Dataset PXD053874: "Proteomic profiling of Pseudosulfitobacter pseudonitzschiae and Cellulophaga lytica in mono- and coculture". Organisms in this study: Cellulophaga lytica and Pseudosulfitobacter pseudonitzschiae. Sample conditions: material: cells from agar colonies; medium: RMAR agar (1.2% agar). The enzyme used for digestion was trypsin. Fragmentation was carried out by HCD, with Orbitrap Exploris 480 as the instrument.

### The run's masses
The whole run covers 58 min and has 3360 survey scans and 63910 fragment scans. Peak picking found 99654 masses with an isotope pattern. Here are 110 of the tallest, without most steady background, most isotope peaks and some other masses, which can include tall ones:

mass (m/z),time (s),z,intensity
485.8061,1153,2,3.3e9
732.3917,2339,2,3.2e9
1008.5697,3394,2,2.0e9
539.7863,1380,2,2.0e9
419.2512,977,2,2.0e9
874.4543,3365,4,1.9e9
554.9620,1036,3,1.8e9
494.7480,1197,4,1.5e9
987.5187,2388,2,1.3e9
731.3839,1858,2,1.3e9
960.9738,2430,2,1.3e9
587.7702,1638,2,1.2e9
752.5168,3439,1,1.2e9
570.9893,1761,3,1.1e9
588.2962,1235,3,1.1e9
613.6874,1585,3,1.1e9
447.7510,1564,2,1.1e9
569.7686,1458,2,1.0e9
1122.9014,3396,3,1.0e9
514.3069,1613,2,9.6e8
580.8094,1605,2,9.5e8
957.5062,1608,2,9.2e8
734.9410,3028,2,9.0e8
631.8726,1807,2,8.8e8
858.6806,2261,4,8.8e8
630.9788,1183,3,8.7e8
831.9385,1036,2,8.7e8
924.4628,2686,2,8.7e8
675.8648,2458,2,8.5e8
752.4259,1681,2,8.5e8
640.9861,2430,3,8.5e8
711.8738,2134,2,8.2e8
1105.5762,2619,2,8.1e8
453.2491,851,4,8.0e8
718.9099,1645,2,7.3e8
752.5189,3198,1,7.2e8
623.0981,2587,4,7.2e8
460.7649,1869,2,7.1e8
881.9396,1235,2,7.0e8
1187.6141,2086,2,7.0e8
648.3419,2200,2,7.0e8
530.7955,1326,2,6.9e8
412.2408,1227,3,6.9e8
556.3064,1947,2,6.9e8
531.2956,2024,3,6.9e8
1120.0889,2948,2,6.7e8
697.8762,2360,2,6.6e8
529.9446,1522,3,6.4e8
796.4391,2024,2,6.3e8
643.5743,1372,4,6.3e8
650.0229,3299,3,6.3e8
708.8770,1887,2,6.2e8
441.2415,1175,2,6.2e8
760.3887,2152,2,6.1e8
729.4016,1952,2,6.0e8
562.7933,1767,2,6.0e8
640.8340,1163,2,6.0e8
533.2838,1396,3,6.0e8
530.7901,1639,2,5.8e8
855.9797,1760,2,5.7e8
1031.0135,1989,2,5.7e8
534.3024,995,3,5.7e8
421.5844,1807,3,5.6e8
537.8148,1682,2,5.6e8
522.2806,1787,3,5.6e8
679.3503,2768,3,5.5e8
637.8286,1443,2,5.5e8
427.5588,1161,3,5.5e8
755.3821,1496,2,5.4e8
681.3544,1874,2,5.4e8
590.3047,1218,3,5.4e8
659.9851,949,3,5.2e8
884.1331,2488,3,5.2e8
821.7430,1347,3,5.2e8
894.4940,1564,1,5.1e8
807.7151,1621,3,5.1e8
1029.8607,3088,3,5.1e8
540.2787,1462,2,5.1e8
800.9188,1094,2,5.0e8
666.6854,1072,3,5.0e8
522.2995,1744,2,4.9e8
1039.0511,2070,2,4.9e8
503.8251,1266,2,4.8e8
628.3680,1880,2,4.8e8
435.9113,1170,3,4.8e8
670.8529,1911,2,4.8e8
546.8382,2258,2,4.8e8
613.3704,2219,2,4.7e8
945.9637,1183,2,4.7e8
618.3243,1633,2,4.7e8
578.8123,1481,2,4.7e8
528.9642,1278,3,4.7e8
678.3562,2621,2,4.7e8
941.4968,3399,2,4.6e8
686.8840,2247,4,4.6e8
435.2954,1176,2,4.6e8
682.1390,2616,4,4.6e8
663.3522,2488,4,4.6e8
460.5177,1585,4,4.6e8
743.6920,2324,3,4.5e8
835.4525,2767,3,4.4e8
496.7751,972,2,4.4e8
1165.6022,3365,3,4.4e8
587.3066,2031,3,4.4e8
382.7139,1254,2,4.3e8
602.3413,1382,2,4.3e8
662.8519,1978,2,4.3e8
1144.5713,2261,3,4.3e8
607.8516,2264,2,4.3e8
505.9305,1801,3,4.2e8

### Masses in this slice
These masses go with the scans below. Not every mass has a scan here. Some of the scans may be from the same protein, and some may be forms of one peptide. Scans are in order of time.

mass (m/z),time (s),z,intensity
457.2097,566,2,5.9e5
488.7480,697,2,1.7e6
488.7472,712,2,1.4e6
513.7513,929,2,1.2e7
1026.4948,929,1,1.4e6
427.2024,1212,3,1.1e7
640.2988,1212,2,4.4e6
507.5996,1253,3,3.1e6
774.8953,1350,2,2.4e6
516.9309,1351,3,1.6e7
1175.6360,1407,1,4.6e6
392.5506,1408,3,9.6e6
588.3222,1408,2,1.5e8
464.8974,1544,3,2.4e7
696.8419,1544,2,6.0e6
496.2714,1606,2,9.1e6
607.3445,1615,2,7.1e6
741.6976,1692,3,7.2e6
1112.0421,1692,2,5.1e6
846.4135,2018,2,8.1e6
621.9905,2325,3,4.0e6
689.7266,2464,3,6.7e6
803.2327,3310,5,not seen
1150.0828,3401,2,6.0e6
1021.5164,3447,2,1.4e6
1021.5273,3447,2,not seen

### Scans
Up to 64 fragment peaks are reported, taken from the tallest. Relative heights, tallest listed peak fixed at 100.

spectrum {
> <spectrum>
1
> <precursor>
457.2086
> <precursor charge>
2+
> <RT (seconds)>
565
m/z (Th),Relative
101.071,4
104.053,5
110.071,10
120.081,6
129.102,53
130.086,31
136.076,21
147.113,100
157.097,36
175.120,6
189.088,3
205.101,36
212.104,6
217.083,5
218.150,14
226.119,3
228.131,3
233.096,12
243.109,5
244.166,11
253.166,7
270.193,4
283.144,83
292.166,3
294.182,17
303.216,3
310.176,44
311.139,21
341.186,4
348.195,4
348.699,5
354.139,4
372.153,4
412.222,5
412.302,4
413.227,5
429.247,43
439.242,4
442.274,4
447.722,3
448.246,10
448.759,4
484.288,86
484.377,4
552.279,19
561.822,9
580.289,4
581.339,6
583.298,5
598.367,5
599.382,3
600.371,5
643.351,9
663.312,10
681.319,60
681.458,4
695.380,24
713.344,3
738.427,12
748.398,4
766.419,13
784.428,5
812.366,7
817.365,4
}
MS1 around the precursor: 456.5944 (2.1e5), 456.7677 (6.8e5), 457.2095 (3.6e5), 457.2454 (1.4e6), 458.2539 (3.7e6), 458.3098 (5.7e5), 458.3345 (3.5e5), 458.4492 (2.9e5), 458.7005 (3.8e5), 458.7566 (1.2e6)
Possible identities:
1. TMEGGQYK | high
Fragment assignments: 101.07 (Q immonium), 104.05 (M immonium), 129.10 (y1-H2O), 130.09 (y1-NH3), 136.08 (Y immonium), 147.11 (y1), 205.10 (a2), 233.10 (b2), 243.11 (internal GGQ), 292.17 (y2-H2O), 310.18 (y2), 372.15 (internal EGGQ), 552.28 (y5), 663.31 (y6-H2O), 681.32 (y6), 812.37 (y7)

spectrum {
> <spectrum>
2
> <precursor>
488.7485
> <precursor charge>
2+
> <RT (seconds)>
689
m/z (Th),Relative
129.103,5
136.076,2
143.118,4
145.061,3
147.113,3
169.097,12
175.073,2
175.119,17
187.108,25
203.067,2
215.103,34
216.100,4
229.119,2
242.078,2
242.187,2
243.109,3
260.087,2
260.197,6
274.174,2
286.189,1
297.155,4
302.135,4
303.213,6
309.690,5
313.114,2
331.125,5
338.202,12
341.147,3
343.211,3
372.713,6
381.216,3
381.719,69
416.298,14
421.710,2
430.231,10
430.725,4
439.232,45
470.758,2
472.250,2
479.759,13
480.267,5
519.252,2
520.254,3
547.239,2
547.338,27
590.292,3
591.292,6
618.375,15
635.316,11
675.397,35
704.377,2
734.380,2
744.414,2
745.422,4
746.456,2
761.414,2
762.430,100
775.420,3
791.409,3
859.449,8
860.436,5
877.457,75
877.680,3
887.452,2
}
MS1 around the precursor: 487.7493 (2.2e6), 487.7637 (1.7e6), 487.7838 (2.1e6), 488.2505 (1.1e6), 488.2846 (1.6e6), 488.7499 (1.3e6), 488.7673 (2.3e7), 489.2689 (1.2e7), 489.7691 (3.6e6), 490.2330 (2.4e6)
Possible identities:
1. ANGVYEAPR | fairly high
Fragment assignments: 136.08 (Y immonium), 175.12 (y1), 243.11 (b3), 343.21 (y3), 472.25 (y4), 635.32 (y5), 734.38 (y6), 791.41 (y7), 887.45 (y8-H2O)
Probably co-isolated: VDSGAMLKR (2+), giving 215.10 (b2), 302.14 (b3), 303.21 (y2), 416.30 (y3), 547.34 (y4), 618.38 (y5), 675.40 (y6), 762.43 (y7), 877.46 (y8)

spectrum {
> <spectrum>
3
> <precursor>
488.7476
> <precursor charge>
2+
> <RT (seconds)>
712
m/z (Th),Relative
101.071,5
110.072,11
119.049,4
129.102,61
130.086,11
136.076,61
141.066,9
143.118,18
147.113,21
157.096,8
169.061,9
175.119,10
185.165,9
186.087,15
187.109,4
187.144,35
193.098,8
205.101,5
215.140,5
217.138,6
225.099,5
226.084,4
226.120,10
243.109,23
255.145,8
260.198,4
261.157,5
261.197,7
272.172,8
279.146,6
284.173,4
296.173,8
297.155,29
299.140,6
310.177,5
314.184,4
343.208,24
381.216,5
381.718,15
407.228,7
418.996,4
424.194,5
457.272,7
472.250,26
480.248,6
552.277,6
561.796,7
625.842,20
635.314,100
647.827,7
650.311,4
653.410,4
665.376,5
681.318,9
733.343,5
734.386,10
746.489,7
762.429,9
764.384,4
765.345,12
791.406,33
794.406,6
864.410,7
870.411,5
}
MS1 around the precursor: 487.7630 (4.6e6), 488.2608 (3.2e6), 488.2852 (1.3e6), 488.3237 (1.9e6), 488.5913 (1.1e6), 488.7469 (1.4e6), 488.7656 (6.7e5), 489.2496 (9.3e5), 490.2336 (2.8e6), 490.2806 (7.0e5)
Same precursor as scan 2 and at about the same time. Recurring here: that scan's b3, y1, y3, y4, y5, y6 and y7.
Possible identities:
1. ANGVYEAPR | high
Fragment assignments: 129.10 (internal GV-CO), 136.08 (Y immonium), 157.10 (internal GV), 169.06 (b2-NH3), 175.12 (y1), 186.09 (b2), 225.10 (b3-H2O), 226.08 (b3-NH3), 243.11 (b3), 255.15 (y2-NH3), 272.17 (y2), 343.21 (y3), 472.25 (y4), 635.31 (y5), 734.39 (y6), 791.41 (y7)

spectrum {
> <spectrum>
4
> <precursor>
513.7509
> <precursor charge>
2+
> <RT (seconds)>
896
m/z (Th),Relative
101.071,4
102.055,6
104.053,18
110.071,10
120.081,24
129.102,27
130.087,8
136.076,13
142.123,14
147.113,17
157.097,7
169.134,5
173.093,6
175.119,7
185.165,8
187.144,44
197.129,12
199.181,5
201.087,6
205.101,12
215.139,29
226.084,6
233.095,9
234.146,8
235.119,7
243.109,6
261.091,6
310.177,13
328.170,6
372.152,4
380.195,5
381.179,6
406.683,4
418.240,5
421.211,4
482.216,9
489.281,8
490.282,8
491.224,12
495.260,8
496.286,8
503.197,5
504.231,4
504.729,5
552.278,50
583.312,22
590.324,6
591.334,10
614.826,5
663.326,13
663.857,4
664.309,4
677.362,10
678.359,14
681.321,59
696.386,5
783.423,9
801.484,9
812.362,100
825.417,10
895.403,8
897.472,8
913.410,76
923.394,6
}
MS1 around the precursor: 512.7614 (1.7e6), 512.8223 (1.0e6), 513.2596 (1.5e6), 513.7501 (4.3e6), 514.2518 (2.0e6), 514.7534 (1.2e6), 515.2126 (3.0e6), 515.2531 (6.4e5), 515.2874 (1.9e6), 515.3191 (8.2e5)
Relative to scan 1, this peptide measures about 113.08 Da heavier. Recurring here: scan 1's y1, y2, y5, y6 and y7.
Possible identities:
1. ITMEGGQYK | high
Fragment assignments: 101.07 (Q immonium), 102.06 (E immonium), 104.05 (M immonium), 129.10 (y1-H2O), 130.09 (y1-NH3), 136.08 (Y immonium), 147.11 (y1), 187.14 (a2), 197.13 (b2-H2O), 205.10 (internal TM-CO), 215.14 (b2), 233.10 (internal TM), 243.11 (internal GGQ), 261.09 (internal ME), 310.18 (y2), 328.17 (b3-H2O), 372.15 (internal EGGQ), 406.68 (y7++), 421.21 (y3-NH3), 495.26 (y4), 552.28 (y5), 681.32 (y6), 812.36 (y7), 895.40 (y8-H2O), 913.41 (y8)

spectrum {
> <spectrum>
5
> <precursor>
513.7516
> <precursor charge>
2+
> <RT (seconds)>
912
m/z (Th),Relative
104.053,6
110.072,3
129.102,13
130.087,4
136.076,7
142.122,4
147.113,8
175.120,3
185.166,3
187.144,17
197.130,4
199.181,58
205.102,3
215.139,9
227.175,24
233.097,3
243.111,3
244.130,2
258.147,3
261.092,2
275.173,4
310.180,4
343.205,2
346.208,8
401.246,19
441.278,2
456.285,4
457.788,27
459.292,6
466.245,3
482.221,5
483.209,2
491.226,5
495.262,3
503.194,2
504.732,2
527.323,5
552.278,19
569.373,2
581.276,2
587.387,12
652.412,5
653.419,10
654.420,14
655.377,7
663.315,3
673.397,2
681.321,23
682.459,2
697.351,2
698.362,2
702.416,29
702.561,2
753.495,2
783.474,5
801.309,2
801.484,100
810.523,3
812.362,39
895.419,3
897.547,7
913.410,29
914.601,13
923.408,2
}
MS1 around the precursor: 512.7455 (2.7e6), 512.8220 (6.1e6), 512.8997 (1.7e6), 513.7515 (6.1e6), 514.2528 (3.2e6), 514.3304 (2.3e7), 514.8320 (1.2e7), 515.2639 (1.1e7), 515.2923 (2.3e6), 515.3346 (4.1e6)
Same precursor as scan 4 and at about the same time. The peaks in common include that scan's b2, y1, y2, y4, y5, y6, y7 and y8.
Possible identities:
1. ITMEGGQYK | high
Fragment assignments: 104.05 (M immonium), 129.10 (y1-H2O), 130.09 (y1-NH3), 136.08 (Y immonium), 147.11 (y1), 187.14 (a2), 197.13 (b2-H2O), 215.14 (b2), 243.11 (internal GGQ), 310.18 (y2), 495.26 (y4), 552.28 (y5), 663.32 (y6-H2O), 681.32 (y6), 812.36 (y7), 913.41 (y8)
Probably co-isolated: IIVDKIAQK (2+), giving 227.18 (b2), 275.17 (y2), 346.21 (y3), 459.29 (y4), 587.39 (y5), 702.42 (y6), 801.48 (y7)

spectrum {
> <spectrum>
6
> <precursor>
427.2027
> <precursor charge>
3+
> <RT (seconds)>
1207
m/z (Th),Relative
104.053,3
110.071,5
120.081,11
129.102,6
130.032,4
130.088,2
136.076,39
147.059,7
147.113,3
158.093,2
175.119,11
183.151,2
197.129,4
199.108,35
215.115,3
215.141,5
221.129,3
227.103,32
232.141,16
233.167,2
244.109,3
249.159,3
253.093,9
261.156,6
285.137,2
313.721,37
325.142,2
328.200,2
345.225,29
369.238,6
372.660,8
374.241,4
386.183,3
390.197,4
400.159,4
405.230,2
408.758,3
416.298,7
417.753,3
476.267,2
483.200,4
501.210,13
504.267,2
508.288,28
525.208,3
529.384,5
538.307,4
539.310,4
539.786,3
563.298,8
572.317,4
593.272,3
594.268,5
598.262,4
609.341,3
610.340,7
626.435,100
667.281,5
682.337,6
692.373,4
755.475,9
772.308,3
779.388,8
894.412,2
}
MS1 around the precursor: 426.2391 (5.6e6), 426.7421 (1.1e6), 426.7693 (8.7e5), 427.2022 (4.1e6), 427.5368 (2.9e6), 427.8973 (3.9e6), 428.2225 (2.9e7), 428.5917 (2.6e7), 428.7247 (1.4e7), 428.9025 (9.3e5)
Possible identities:
1. TFHDPC[+71.0371]YLGR | fairly high
Fragment assignments: 110.07 (H immonium), 120.08 (F immonium), 136.08 (Y immonium), 158.09 (y1-NH3), 175.12 (y1), 215.12 (y2-NH3), 221.13 (a2), 232.14 (y2), 328.20 (y3-NH3), 345.23 (y3), 386.18 (b3), 390.20 (y6++), 400.16 (internal FHD), 483.20 (b4-H2O), 501.21 (b4), 508.29 (y4), 598.26 (b5), 682.34 (y5), 772.31 (b6), 779.39 (y6), 894.41 (y7)

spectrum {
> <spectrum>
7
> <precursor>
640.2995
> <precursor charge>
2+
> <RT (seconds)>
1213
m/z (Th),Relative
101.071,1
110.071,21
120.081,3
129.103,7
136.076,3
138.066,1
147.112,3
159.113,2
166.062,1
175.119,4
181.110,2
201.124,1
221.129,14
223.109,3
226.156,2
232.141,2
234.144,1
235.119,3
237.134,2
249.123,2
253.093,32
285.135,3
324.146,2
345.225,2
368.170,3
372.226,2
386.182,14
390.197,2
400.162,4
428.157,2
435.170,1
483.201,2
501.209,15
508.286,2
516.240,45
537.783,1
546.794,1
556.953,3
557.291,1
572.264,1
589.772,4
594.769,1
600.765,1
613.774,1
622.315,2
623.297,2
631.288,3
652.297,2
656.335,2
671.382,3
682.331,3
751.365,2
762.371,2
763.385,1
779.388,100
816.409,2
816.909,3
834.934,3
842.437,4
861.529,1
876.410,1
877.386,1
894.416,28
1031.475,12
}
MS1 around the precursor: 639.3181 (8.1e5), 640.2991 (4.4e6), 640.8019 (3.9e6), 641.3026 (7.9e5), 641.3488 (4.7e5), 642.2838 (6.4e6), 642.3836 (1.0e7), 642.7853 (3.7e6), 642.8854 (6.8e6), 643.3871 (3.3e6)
Same neutral mass as scan 6, at another charge and at about the same time. Shared peaks include scan 6's y1, y2, y3, y4, y5, y6, y6++ and y7.
Possible identities:
1. TFHDPC[+71.0371]YLGR | fairly high
Fragment assignments: 110.07 (H immonium), 120.08 (F immonium), 136.08 (Y immonium), 175.12 (y1), 221.13 (a2), 232.14 (y2), 249.12 (b2), 253.09 (internal HD), 285.14 (internal FH), 345.23 (y3), 368.17 (b3-H2O), 386.18 (b3), 390.20 (y6++), 400.16 (internal FHD), 435.17 (internal PC[+71.0371]Y), 483.20 (b4-H2O), 501.21 (b4), 508.29 (y4), 516.24 (y8++), 589.77 (y9++), 631.29 (precursor-H2O++), 682.33 (y5), 779.39 (y6), 876.41 (y7-H2O), 877.39 (y7-NH3), 894.42 (y7), 1031.48 (y8)

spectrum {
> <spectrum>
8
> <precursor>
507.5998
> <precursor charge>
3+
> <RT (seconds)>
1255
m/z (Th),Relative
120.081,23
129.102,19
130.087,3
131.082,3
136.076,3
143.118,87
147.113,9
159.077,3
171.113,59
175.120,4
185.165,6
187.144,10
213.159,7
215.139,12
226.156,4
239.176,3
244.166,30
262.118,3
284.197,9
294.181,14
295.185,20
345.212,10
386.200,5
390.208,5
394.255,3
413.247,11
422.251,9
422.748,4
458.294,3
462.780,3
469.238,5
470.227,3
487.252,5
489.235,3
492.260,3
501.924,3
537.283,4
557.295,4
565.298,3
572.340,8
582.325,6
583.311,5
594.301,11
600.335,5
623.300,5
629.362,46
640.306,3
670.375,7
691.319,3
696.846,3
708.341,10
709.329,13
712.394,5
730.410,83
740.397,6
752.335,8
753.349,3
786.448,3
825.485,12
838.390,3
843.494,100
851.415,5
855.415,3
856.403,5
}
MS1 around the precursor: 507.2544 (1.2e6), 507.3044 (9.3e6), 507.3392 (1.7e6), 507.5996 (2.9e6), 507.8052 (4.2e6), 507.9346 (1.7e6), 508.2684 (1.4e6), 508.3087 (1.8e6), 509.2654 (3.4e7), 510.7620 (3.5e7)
Possible identities:
1. KLDAELVEMKNCK | fairly high
Fragment assignments: 129.10 (y1-H2O), 130.09 (y1-NH3), 147.11 (y1), 492.26 (y4), 501.92 (precursor-NH3+++), 557.30 (b5), 623.30 (y5), 640.31 (y11++), 670.38 (b6), 696.85 (y12++), 752.34 (y6), 851.42 (y7)

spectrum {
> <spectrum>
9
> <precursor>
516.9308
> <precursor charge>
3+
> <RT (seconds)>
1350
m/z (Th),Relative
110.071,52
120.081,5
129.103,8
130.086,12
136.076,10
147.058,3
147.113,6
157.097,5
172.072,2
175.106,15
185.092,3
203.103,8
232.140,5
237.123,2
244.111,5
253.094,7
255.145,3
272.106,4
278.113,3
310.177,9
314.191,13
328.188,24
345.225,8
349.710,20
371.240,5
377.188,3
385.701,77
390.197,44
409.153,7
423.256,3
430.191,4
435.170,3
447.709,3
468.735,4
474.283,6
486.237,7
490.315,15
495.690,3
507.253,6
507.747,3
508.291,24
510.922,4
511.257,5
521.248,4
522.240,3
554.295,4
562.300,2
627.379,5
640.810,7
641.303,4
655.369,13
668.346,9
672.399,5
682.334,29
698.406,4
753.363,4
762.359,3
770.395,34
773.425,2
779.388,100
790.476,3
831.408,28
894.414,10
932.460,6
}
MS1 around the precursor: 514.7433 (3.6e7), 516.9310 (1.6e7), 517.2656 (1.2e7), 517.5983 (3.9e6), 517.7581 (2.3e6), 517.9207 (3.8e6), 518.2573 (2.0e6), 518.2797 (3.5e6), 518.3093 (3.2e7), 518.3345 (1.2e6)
Compared with scan 6, the neutral mass is about 269.18 Da heavier. Shared peaks include scan 6's y2, y3, y4, y5, y6, y6++ and y7. Shifted by that mass: that scan's b3 to 655.37 (b5 here), b4 to 770.40 (b6 here).
Possible identities:
1. RITFHDPC[+71.0371]YLGR | fairly high
Fragment assignments: 110.07 (H immonium), 120.08 (F immonium), 136.08 (Y immonium), 232.14 (y2), 244.11 (internal PC[+71.0371]-CO), 253.09 (internal HD), 272.11 (internal PC[+71.0371]), 328.19 (b5++), 345.23 (y3), 371.24 (b3), 377.19 (b6-NH3++), 385.70 (b6++), 390.20 (y6++), 435.17 (internal PC[+71.0371]Y), 447.71 (y7++), 508.29 (y4), 510.92 (precursor-H2O+++), 511.26 (precursor-NH3+++), 521.25 (b8++), 655.37 (b5), 682.33 (y5), 753.36 (b6-NH3), 762.36 (y6-NH3), 770.40 (b6), 779.39 (y6), 894.41 (y7)

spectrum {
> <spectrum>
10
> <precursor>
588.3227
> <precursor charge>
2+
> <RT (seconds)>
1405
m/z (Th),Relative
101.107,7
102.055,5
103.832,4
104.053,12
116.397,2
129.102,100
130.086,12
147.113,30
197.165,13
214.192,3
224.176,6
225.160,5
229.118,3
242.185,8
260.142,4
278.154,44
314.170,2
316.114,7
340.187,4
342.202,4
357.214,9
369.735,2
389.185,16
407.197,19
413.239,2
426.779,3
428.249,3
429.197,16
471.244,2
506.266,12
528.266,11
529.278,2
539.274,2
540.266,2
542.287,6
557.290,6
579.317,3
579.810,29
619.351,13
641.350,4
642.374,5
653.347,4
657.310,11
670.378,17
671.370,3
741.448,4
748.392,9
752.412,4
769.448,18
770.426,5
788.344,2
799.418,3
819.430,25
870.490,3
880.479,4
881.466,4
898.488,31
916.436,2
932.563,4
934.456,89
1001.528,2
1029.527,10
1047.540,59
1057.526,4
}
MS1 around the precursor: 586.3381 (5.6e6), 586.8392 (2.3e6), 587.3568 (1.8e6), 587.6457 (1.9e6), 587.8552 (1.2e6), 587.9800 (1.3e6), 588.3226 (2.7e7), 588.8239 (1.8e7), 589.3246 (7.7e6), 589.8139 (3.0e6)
Relative to scan 8, this peptide measures about 345.15 Da lighter. Shared peaks include that scan's b5, b6 and y1. Shifted by that mass: scan 8's y5 to 278.15 (y2 here), y6 to 407.20 (y3 here), y7 to 506.27 (y4 here).
Possible identities:
1. KLDAELVEMK | high
Fragment assignments: 101.11 (a1), 102.06 (E immonium), 104.05 (M immonium), 129.10 (y1-H2O), 130.09 (y1-NH3), 147.11 (y1), 214.19 (a2), 224.18 (b2-H2O), 225.16 (b2-NH3), 229.12 (internal LD), 242.19 (b2), 260.14 (y2-H2O), 278.15 (y2), 314.17 (internal AEL), 316.11 (internal DAE), 340.19 (b3-NH3), 342.20 (internal ELV), 357.21 (b3), 389.19 (y3-H2O), 407.20 (y3), 413.24 (internal AELV), 428.25 (b4), 429.20 (internal LDAE), 471.24 (internal ELVE), 506.27 (y4), 540.27 (b5-NH3), 557.29 (b5), 579.32 (precursor-H2O++), 579.81 (precursor-NH3++), 619.35 (y5), 653.35 (b6-NH3), 670.38 (b6), 741.45 (a7), 748.39 (y6), 769.45 (b7), 819.43 (y7), 870.49 (a8), 880.48 (b8-H2O), 881.47 (b8-NH3), 898.49 (b8), 934.46 (y8), 1029.53 (b9), 1047.54 (y9)

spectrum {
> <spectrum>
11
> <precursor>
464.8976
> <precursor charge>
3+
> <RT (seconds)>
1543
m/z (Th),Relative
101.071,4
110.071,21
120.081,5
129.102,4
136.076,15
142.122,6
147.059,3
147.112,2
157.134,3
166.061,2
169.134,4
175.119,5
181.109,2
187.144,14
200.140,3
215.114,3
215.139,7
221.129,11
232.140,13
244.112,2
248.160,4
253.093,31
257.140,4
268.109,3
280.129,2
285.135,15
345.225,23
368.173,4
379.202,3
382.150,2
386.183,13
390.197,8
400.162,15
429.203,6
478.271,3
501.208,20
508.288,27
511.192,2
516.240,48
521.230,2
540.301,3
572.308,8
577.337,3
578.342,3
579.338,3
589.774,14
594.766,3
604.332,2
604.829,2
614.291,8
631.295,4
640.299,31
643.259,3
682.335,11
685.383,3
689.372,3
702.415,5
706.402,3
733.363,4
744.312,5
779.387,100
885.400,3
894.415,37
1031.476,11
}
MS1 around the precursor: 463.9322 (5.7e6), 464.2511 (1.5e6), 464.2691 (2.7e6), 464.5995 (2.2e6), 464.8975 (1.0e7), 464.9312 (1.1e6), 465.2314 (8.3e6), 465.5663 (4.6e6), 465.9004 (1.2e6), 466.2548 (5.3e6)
Against scan 6, the neutral mass is about 113.08 Da heavier. Recurring here: that scan's y1, y2, y3, y4, y5, y6, y6++ and y7. Shifted by that mass: scan 6's b4 to 614.29 (b5 here), b6 to 885.40 (b7 here).
Possible identities:
1. ITFHDPC[+71.0371]YLGR | fairly high
Fragment assignments: 110.07 (H immonium), 120.08 (F immonium), 136.08 (Y immonium), 175.12 (y1), 187.14 (a2), 215.11 (y2-NH3), 215.14 (b2), 232.14 (y2), 253.09 (internal HD), 257.14 (internal FH-CO), 285.14 (internal FH), 345.23 (y3), 368.17 (internal TFH-H2O), 386.18 (internal TFH), 390.20 (y6++), 400.16 (internal FHD), 501.21 (internal TFHD), 508.29 (y4), 516.24 (y8++), 589.77 (y9++), 614.29 (b5), 631.30 (y10-H2O++), 640.30 (y10++), 682.34 (y5), 779.39 (y6), 885.40 (b7), 894.42 (y7), 1031.48 (y8)
Probably co-isolated: KEGVSALQVVMTK (3+), giving 147.11 (y1), 248.16 (y2), 379.20 (y3), 478.27 (y4), 572.31 (b6), 577.34 (y5)

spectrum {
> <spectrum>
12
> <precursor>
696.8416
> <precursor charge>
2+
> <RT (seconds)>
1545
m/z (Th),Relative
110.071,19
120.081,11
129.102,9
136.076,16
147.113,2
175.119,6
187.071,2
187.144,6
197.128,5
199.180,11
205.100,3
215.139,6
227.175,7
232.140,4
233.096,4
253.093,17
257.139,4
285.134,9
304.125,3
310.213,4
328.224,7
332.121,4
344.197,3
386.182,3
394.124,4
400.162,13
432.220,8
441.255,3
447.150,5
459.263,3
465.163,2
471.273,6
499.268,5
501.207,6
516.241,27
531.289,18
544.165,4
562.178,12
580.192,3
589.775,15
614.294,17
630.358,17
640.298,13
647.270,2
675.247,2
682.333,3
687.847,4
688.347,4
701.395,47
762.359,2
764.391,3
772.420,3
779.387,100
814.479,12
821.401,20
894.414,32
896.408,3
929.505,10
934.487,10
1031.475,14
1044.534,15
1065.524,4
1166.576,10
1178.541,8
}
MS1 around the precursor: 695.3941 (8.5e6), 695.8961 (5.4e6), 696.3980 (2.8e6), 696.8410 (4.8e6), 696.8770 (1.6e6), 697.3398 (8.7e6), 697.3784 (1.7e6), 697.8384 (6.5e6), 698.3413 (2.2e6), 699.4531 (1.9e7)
The same neutral mass as scan 11, in a different charge state and at about the same time. Shared peaks include that scan's y2, y5, y6, y7, y8, y8++, y9++ and y10++.
Possible identities:
1. ITFHDPC[+71.0371]YLGR | fairly high
Fragment assignments: 110.07 (H immonium), 120.08 (F immonium), 136.08 (Y immonium), 175.12 (y1), 187.14 (a2), 197.13 (b2-H2O), 215.14 (b2), 232.14 (y2), 253.09 (internal HD), 257.14 (internal FH-CO), 285.13 (internal FH), 344.20 (b3-H2O), 386.18 (internal TFH), 400.16 (internal FHD), 471.27 (a4), 499.27 (b4), 501.21 (internal TFHD), 516.24 (y8++), 589.78 (y9++), 614.29 (b5), 640.30 (y10++), 682.33 (y5), 762.36 (y6-NH3), 779.39 (y6), 894.41 (y7), 1031.48 (y8), 1178.54 (y9)

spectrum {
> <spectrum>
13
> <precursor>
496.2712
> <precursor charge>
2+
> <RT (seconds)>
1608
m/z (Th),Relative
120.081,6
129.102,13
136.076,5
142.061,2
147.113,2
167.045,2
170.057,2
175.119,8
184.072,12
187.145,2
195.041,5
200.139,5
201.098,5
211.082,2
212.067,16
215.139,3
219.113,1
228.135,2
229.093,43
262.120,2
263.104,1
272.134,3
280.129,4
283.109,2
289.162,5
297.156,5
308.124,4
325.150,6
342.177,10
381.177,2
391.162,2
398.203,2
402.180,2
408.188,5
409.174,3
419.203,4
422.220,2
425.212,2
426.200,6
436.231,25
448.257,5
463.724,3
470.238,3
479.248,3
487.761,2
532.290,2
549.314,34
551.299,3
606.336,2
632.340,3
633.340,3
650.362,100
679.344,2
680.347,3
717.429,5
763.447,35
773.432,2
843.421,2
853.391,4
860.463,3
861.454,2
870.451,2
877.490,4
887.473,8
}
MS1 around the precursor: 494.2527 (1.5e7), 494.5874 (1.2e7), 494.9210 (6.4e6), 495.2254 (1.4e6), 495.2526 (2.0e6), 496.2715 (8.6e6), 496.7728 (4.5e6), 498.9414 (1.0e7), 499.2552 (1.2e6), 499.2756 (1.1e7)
Possible identities:
1. NNITLFNR | high
Fragment assignments: 120.08 (F immonium), 175.12 (y1), 187.15 (internal IT-CO), 200.14 (internal NI-CO), 201.10 (a2), 211.08 (b2-H2O), 212.07 (b2-NH3), 215.14 (internal IT), 228.14 (internal NI), 229.09 (b2), 262.12 (internal FN), 272.13 (y2-NH3), 289.16 (y2), 325.15 (b3-NH3), 342.18 (b3), 419.20 (y3-NH3), 425.21 (b4-H2O), 426.20 (b4-NH3), 436.23 (y3), 487.76 (precursor-NH3++), 532.29 (y4-NH3), 549.31 (y4), 633.34 (y5-NH3), 650.36 (y5), 763.45 (y6), 860.46 (y7-NH3), 877.49 (y7)

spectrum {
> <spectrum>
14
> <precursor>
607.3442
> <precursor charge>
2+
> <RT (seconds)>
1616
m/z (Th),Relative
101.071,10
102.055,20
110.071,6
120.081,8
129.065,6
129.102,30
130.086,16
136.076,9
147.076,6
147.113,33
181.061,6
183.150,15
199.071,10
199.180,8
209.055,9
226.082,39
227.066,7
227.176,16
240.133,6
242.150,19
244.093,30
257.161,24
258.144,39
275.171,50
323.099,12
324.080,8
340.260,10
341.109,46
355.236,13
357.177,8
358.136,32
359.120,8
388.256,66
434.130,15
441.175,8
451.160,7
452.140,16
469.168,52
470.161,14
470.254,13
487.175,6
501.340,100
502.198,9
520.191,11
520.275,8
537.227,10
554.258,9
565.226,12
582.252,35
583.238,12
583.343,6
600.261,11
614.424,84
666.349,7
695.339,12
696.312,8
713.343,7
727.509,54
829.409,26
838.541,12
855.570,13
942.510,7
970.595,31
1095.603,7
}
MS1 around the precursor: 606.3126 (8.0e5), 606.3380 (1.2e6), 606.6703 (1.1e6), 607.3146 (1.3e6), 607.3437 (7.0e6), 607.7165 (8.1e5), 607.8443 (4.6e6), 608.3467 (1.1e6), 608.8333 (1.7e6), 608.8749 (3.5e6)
Possible identities:
1. ENDQLIIIQK | high
Fragment assignments: 101.07 (Q immonium), 102.06 (a1), 129.10 (y1-H2O), 130.09 (y1-NH3), 147.11 (y1), 199.18 (internal LI-CO), 226.08 (b2-H2O), 227.07 (b2-NH3), 227.18 (internal LI), 242.15 (internal QL), 244.09 (b2), 257.16 (y2-H2O), 258.14 (y2-NH3), 275.17 (y2), 340.26 (internal LII), 341.11 (b3-H2O), 355.24 (internal QLI), 357.18 (internal DQL), 358.14 (internal NDQ), 359.12 (b3), 388.26 (y3), 469.17 (b4-H2O), 487.18 (b4), 501.34 (y4), 582.25 (b5-H2O), 583.24 (b5-NH3), 600.26 (b5), 614.42 (y5), 695.34 (b6-H2O), 713.34 (b6), 727.51 (y6), 838.54 (y7-NH3), 855.57 (y7), 970.60 (y8)

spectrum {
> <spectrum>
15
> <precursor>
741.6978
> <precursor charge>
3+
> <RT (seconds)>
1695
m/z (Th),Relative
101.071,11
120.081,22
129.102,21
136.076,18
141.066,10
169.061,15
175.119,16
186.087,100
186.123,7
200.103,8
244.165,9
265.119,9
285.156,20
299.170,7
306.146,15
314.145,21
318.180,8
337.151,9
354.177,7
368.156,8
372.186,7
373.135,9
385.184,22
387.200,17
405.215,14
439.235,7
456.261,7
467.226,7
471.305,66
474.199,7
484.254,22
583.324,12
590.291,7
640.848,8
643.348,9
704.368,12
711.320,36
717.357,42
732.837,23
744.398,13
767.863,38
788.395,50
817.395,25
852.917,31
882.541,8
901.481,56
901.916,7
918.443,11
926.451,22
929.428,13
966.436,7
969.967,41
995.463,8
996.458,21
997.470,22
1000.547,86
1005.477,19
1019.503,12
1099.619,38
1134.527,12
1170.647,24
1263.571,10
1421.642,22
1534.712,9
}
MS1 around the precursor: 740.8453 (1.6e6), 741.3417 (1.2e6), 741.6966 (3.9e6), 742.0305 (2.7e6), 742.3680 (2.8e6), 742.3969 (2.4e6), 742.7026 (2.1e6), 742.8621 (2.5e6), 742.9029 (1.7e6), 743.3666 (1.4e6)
Possible identities:
1. ANVSFAVLGTEESC[+71.0371]TGDPAKR | fairly high
Fragment assignments: 120.08 (F immonium), 169.06 (b2-NH3), 175.12 (y1), 186.09 (b2), 285.16 (b3), 306.15 (internal SFA), 318.18 (internal FAV), 354.18 (b4-H2O), 372.19 (b4), 405.22 (internal VSFA), 471.31 (y4), 590.29 (b6), 643.35 (y6), 711.32 (y13++), 744.40 (y7), 767.86 (y14++), 817.40 (y15++), 852.92 (y16++), 918.44 (y8), 926.45 (y17++), 969.97 (y18++), 1005.48 (y9), 1019.50 (y19++), 1134.53 (y10), 1263.57 (y11), 1421.64 (y13), 1534.71 (y14)

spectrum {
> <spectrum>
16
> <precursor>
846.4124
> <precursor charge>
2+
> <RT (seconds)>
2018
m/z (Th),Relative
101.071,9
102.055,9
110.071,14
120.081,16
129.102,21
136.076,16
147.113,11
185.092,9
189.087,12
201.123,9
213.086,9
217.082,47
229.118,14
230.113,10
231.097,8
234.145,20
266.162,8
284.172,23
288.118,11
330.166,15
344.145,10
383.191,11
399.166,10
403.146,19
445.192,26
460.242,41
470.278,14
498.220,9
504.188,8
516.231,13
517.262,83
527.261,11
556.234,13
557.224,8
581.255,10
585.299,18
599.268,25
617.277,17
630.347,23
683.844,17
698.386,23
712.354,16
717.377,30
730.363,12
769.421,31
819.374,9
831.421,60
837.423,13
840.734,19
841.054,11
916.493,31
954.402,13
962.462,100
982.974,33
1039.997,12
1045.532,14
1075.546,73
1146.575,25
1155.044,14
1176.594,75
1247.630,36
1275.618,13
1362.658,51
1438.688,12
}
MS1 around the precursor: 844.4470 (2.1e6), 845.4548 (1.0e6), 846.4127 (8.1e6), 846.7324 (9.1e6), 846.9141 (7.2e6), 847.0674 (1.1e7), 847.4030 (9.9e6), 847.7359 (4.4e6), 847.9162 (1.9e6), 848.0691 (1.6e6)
Possible identities:
1. TDIDATLMNSLGPESK | high
Fragment assignments: 102.06 (E immonium), 129.10 (y1-H2O), 147.11 (y1), 189.09 (a2), 201.12 (internal SL), 217.08 (b2), 229.12 (internal DI), 234.15 (y2), 288.12 (internal DAT), 330.17 (b3), 344.15 (internal DID), 445.19 (b4), 460.24 (y4), 498.22 (b5-H2O), 516.23 (b5), 517.26 (y5), 599.27 (b6-H2O), 617.28 (b6), 630.35 (y6), 712.35 (b7-H2O), 717.38 (y7), 730.36 (b7), 831.42 (y8), 962.46 (y9), 1075.55 (y10), 1176.59 (y11), 1247.63 (y12), 1362.66 (y13)
Probably co-isolated: QTTENPWDKYETEFALDSVHK (3+), giving 230.11 (b2), 284.17 (y2), 585.30 (y5), 698.39 (y6), 769.42 (y7), 916.49 (y8), 1045.53 (y9), 1146.58 (y10), 1275.62 (y11), 1438.69 (y12)

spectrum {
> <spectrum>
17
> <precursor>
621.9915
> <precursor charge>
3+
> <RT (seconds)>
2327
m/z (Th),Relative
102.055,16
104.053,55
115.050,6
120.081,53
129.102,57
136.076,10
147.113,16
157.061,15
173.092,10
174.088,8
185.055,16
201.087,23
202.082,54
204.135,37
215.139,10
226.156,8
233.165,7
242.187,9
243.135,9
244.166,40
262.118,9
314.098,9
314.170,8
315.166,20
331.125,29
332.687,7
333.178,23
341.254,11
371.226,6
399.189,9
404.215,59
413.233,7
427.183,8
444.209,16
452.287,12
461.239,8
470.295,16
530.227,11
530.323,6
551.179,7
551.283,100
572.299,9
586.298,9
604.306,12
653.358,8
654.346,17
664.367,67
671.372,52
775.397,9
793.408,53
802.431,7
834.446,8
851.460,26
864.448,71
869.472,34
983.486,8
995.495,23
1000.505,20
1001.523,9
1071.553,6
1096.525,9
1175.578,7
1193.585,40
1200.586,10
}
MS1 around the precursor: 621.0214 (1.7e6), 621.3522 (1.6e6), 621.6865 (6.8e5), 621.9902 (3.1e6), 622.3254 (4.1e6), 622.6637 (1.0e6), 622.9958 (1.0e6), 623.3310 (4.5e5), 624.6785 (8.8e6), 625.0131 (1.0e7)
Possible identities:
1. SNELKVPTMAELFAEGK | high
Fragment assignments: 102.06 (E immonium), 104.05 (M immonium), 120.08 (F immonium), 129.10 (y1-H2O), 147.11 (y1), 173.09 (internal AE-CO), 174.09 (a2), 185.06 (b2-NH3), 201.09 (internal AE), 202.08 (b2), 204.14 (y2), 215.14 (internal EL-CO), 242.19 (internal LK), 243.14 (internal EL), 314.10 (b3-NH3), 314.17 (internal AEL), 315.17 (y3-H2O), 331.13 (b3), 332.69 (y6++), 333.18 (y3), 341.25 (internal LKV), 371.23 (internal ELK), 404.22 (y4), 427.18 (b4-NH3), 444.21 (b4), 461.24 (internal AELF), 470.30 (internal ELKV), 530.23 (internal PTMAE), 551.28 (y5), 572.30 (b5), 653.36 (b6-H2O), 654.35 (b6-NH3), 664.37 (y6), 671.37 (b6), 775.40 (y7-H2O), 793.41 (y7), 851.46 (b8-H2O), 864.45 (y8), 869.47 (b8), 983.49 (b9-NH3), 995.50 (y9), 1000.51 (b9), 1071.55 (b10), 1096.53 (y10), 1175.58 (y11-H2O), 1193.59 (y11), 1200.59 (b11)

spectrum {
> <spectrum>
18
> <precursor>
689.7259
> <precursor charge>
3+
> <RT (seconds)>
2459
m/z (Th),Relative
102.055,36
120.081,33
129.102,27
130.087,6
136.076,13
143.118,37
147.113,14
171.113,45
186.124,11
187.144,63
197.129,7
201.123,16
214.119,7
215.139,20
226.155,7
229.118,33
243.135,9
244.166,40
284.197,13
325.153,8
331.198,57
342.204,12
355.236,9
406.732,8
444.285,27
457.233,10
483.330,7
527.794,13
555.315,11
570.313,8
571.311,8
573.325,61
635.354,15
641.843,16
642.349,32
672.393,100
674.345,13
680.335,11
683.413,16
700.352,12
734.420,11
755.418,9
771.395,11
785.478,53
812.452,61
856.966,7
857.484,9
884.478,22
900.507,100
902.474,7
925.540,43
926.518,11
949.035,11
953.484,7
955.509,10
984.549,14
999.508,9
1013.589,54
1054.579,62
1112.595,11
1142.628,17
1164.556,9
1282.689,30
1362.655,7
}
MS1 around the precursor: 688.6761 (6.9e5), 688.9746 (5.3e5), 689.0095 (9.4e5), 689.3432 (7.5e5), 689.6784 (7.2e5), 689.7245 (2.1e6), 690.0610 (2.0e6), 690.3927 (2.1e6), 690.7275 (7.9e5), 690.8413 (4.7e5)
Possible identities: none found

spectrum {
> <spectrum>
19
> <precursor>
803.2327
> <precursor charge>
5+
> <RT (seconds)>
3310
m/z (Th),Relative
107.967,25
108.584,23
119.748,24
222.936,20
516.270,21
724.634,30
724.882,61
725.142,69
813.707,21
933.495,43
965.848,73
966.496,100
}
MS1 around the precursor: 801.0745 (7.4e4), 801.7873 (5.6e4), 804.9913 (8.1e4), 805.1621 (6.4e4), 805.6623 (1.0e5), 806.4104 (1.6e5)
Possible identities: unknown

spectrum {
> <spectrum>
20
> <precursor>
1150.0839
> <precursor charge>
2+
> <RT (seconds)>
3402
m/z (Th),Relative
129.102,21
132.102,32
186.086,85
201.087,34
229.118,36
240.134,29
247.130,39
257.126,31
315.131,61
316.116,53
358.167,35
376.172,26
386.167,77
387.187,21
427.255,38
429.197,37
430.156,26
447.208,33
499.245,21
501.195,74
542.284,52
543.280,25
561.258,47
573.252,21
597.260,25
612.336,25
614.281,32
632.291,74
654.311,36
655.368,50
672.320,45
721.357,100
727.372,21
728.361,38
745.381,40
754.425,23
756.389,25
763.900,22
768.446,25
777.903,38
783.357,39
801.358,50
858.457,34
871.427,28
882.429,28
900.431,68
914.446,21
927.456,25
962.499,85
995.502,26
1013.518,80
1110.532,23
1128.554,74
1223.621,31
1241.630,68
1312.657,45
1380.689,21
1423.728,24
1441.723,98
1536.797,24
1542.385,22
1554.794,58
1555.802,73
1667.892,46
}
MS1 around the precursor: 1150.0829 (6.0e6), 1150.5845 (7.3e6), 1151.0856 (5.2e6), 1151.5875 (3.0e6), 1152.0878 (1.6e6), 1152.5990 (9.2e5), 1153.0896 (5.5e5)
Possible identities:
1. EKEGEVEVLDIAELIANAEDL | high
Fragment assignments: 132.10 (y1), 186.09 (internal AN), 201.09 (internal AE), 229.12 (y2-H2O), 240.13 (b2-H2O), 247.13 (y2), 257.13 (internal ANA), 315.13 (internal NAE), 316.12 (internal EGE), 358.17 (y3-H2O), 376.17 (y3), 386.17 (internal ANAE), 387.19 (b3), 427.26 (internal IAEL), 429.20 (y4-H2O), 430.16 (internal NAED), 447.21 (y4), 561.26 (y5), 573.25 (b5), 614.28 (y6-H2O), 632.29 (y6), 654.31 (b6-H2O), 672.32 (b6), 721.36 (b13++), 727.37 (y7-H2O), 745.38 (y7), 777.90 (b14++), 783.36 (b7-H2O), 801.36 (b7), 858.46 (y8), 882.43 (b8-H2O), 900.43 (b8), 962.50 (b18++), 995.50 (b9-H2O), 1013.52 (b9), 1110.53 (b10-H2O), 1128.55 (b10), 1223.62 (b11-H2O), 1241.63 (b11), 1312.66 (b12), 1441.72 (b13), 1536.80 (b14-H2O), 1554.79 (b14), 1555.80 (b14 isotope), 1667.89 (b15)

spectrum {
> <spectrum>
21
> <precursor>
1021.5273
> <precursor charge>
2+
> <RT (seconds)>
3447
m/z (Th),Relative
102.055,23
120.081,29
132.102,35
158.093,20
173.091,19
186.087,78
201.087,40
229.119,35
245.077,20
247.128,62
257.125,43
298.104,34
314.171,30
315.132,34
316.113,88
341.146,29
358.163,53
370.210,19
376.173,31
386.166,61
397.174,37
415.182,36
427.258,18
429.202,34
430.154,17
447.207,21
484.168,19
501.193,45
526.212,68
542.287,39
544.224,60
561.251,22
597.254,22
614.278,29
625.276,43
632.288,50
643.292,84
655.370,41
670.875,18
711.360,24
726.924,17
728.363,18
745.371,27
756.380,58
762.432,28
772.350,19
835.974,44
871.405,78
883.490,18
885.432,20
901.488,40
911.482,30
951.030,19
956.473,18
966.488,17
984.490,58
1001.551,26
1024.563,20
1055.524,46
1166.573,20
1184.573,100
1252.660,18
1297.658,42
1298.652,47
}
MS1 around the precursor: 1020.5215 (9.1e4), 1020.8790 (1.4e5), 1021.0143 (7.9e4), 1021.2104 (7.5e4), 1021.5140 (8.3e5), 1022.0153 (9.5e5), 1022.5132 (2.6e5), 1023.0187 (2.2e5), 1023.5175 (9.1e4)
Against scan 20, this peptide measures about 257.11 Da lighter. Recurring here: that scan's y1, y2, y3, y4, y5, y6 and y7. Shifted by that mass: scan 20's b12 to 1055.52 (b10 here), b14 to 1297.66 (b12 here).
Possible identities:
1. EGEVEVLDIAELIANAEDL | fairly high
Fragment assignments: 102.06 (a1), 132.10 (y1), 158.09 (internal AN-CO), 173.09 (internal AE-CO), 186.09 (internal AN), 201.09 (internal AE), 229.12 (y2-H2O), 245.08 (internal ED), 247.13 (y2), 257.13 (internal ANA), 298.10 (b3-H2O), 314.17 (internal IAE), 315.13 (internal NAE), 316.11 (b3), 358.16 (y3-H2O), 370.21 (internal IANA), 376.17 (y3), 386.17 (internal ANAE), 397.17 (b4-H2O), 415.18 (b4), 427.26 (internal IAEL), 429.20 (y4-H2O), 430.15 (internal NAED), 447.21 (y4), 526.21 (b5-H2O), 544.22 (b5), 561.25 (y5), 614.28 (y6-H2O), 625.28 (b6-H2O), 632.29 (y6), 643.29 (b6), 745.37 (y7), 756.38 (b7), 871.41 (b8), 984.49 (b9), 1055.52 (b10), 1184.57 (b11), 1297.66 (b12), 1298.65 (b12 isotope)

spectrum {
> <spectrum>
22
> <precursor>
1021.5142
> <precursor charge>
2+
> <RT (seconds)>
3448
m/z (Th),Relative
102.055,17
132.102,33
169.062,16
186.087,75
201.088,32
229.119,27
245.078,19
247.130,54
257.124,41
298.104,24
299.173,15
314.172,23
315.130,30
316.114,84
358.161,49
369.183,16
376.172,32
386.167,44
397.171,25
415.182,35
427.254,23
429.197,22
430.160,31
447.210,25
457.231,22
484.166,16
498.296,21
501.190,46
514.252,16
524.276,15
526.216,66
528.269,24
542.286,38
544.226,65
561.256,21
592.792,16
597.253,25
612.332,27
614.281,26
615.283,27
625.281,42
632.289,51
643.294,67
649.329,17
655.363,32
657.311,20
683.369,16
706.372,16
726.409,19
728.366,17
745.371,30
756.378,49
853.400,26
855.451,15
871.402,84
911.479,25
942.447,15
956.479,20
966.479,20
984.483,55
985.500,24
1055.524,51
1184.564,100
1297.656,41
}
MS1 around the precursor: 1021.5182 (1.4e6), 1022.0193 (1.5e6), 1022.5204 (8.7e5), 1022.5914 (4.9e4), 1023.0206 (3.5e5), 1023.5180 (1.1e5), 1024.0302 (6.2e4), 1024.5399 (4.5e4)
Same precursor as scan 21 and at about the same time. The peaks in common include scan 21's b12, y1, y2, y3, y4, y5, y6 and y7.
Possible identities:
1. EGEVEVLDIAELIANAEDL | high
Fragment assignments: 102.06 (a1), 132.10 (y1), 169.06 (b2-H2O), 186.09 (internal AN), 201.09 (internal AE), 229.12 (y2-H2O), 245.08 (internal ED), 247.13 (y2), 257.12 (internal ANA), 298.10 (b3-H2O), 299.17 (internal IAN), 314.17 (internal IAE), 315.13 (internal NAE), 316.11 (b3), 358.16 (y3-H2O), 376.17 (y3), 386.17 (internal ANAE), 397.17 (b4-H2O), 415.18 (b4), 427.25 (internal IAEL), 429.20 (y4-H2O), 430.16 (internal NAED), 447.21 (y4), 457.23 (internal EVEV), 526.22 (b5-H2O), 544.23 (b5), 561.26 (y5), 614.28 (y6-H2O), 625.28 (b6-H2O), 632.29 (y6), 643.29 (b6), 745.37 (y7), 756.38 (b7), 853.40 (b8-H2O), 871.40 (b8), 966.48 (b9-H2O), 984.48 (b9), 1055.52 (b10), 1184.56 (b11), 1297.66 (b12)

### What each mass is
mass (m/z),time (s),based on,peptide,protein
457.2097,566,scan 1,TMEGGQYK,Cysteine-rich domain-containing protein (F0R9S7)
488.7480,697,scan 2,ANGVYEAPR,Cysteine-rich domain-containing protein (F0R9S7)
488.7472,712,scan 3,ANGVYEAPR,Cysteine-rich domain-containing protein (F0R9S7)
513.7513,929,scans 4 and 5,ITMEGGQYK,Cysteine-rich domain-containing protein (F0R9S7)
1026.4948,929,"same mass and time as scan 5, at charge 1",ITMEGGQYK,Cysteine-rich domain-containing protein (F0R9S7)
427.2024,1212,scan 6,TFHDPC[+71.0371]YLGR,Cysteine-rich domain-containing protein (F0R9S7)
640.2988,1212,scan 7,TFHDPC[+71.0371]YLGR,Cysteine-rich domain-containing protein (F0R9S7)
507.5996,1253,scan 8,KLDAELVEMKNCK,Cysteine-rich domain-containing protein (F0R9S7)
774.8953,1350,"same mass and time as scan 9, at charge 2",RITFHDPC[+71.0371]YLGR,Cysteine-rich domain-containing protein (F0R9S7)
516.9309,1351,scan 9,RITFHDPC[+71.0371]YLGR,Cysteine-rich domain-containing protein (F0R9S7)
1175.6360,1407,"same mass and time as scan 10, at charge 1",KLDAELVEMK,Cysteine-rich domain-containing protein (F0R9S7)
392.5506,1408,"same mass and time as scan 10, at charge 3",KLDAELVEMK,Cysteine-rich domain-containing protein (F0R9S7)
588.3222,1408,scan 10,KLDAELVEMK,Cysteine-rich domain-containing protein (F0R9S7)
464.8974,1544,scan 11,ITFHDPC[+71.0371]YLGR,Cysteine-rich domain-containing protein (F0R9S7)
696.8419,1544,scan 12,ITFHDPC[+71.0371]YLGR,Cysteine-rich domain-containing protein (F0R9S7)
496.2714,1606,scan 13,NNITLFNR,Uncharacterized protein (F0REX1)
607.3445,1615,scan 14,ENDQLIIIQK,Uncharacterized protein (F0REX1)
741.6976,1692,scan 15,ANVSFAVLGTEESC[+71.0371]TGDPAKR,Cysteine-rich domain-containing protein (F0R9S7)
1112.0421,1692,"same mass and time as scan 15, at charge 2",ANVSFAVLGTEESC[+71.0371]TGDPAKR,Cysteine-rich domain-containing protein (F0R9S7)
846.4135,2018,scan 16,TDIDATLMNSLGPESK,Uncharacterized protein (F0REX1)
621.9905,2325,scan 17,SNELKVPTMAELFAEGK,Cysteine-rich domain-containing protein (F0R9S7)
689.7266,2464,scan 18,not assigned,-
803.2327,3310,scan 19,not assigned,-
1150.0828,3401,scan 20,EKEGEVEVLDIAELIANAEDL,Cysteine-rich domain-containing protein (F0R9S7)
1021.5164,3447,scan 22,EGEVEVLDIAELIANAEDL,Cysteine-rich domain-containing protein (F0R9S7)
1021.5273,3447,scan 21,EGEVEVLDIAELIANAEDL,Cysteine-rich domain-containing protein (F0R9S7)

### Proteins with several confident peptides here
- Scans 1, 2, 3, 4, 5, 6, 7, 8, 9, 10, 11, 12, 15, 17, 20, 21 and 22: 12 peptides of Cysteine-rich domain-containing protein (Celly_2605, F0R9S7). These scans cover residues 2-18, 50-70, 136-144, 147-167, 172-184 and 243-263 of its 263 residues.
- Scans 13, 14 and 16: 3 peptides of Uncharacterized protein (Celly_2125, F0REX1). These scans cover residues 18-25, 54-69 and 82-91 of its 97 residues.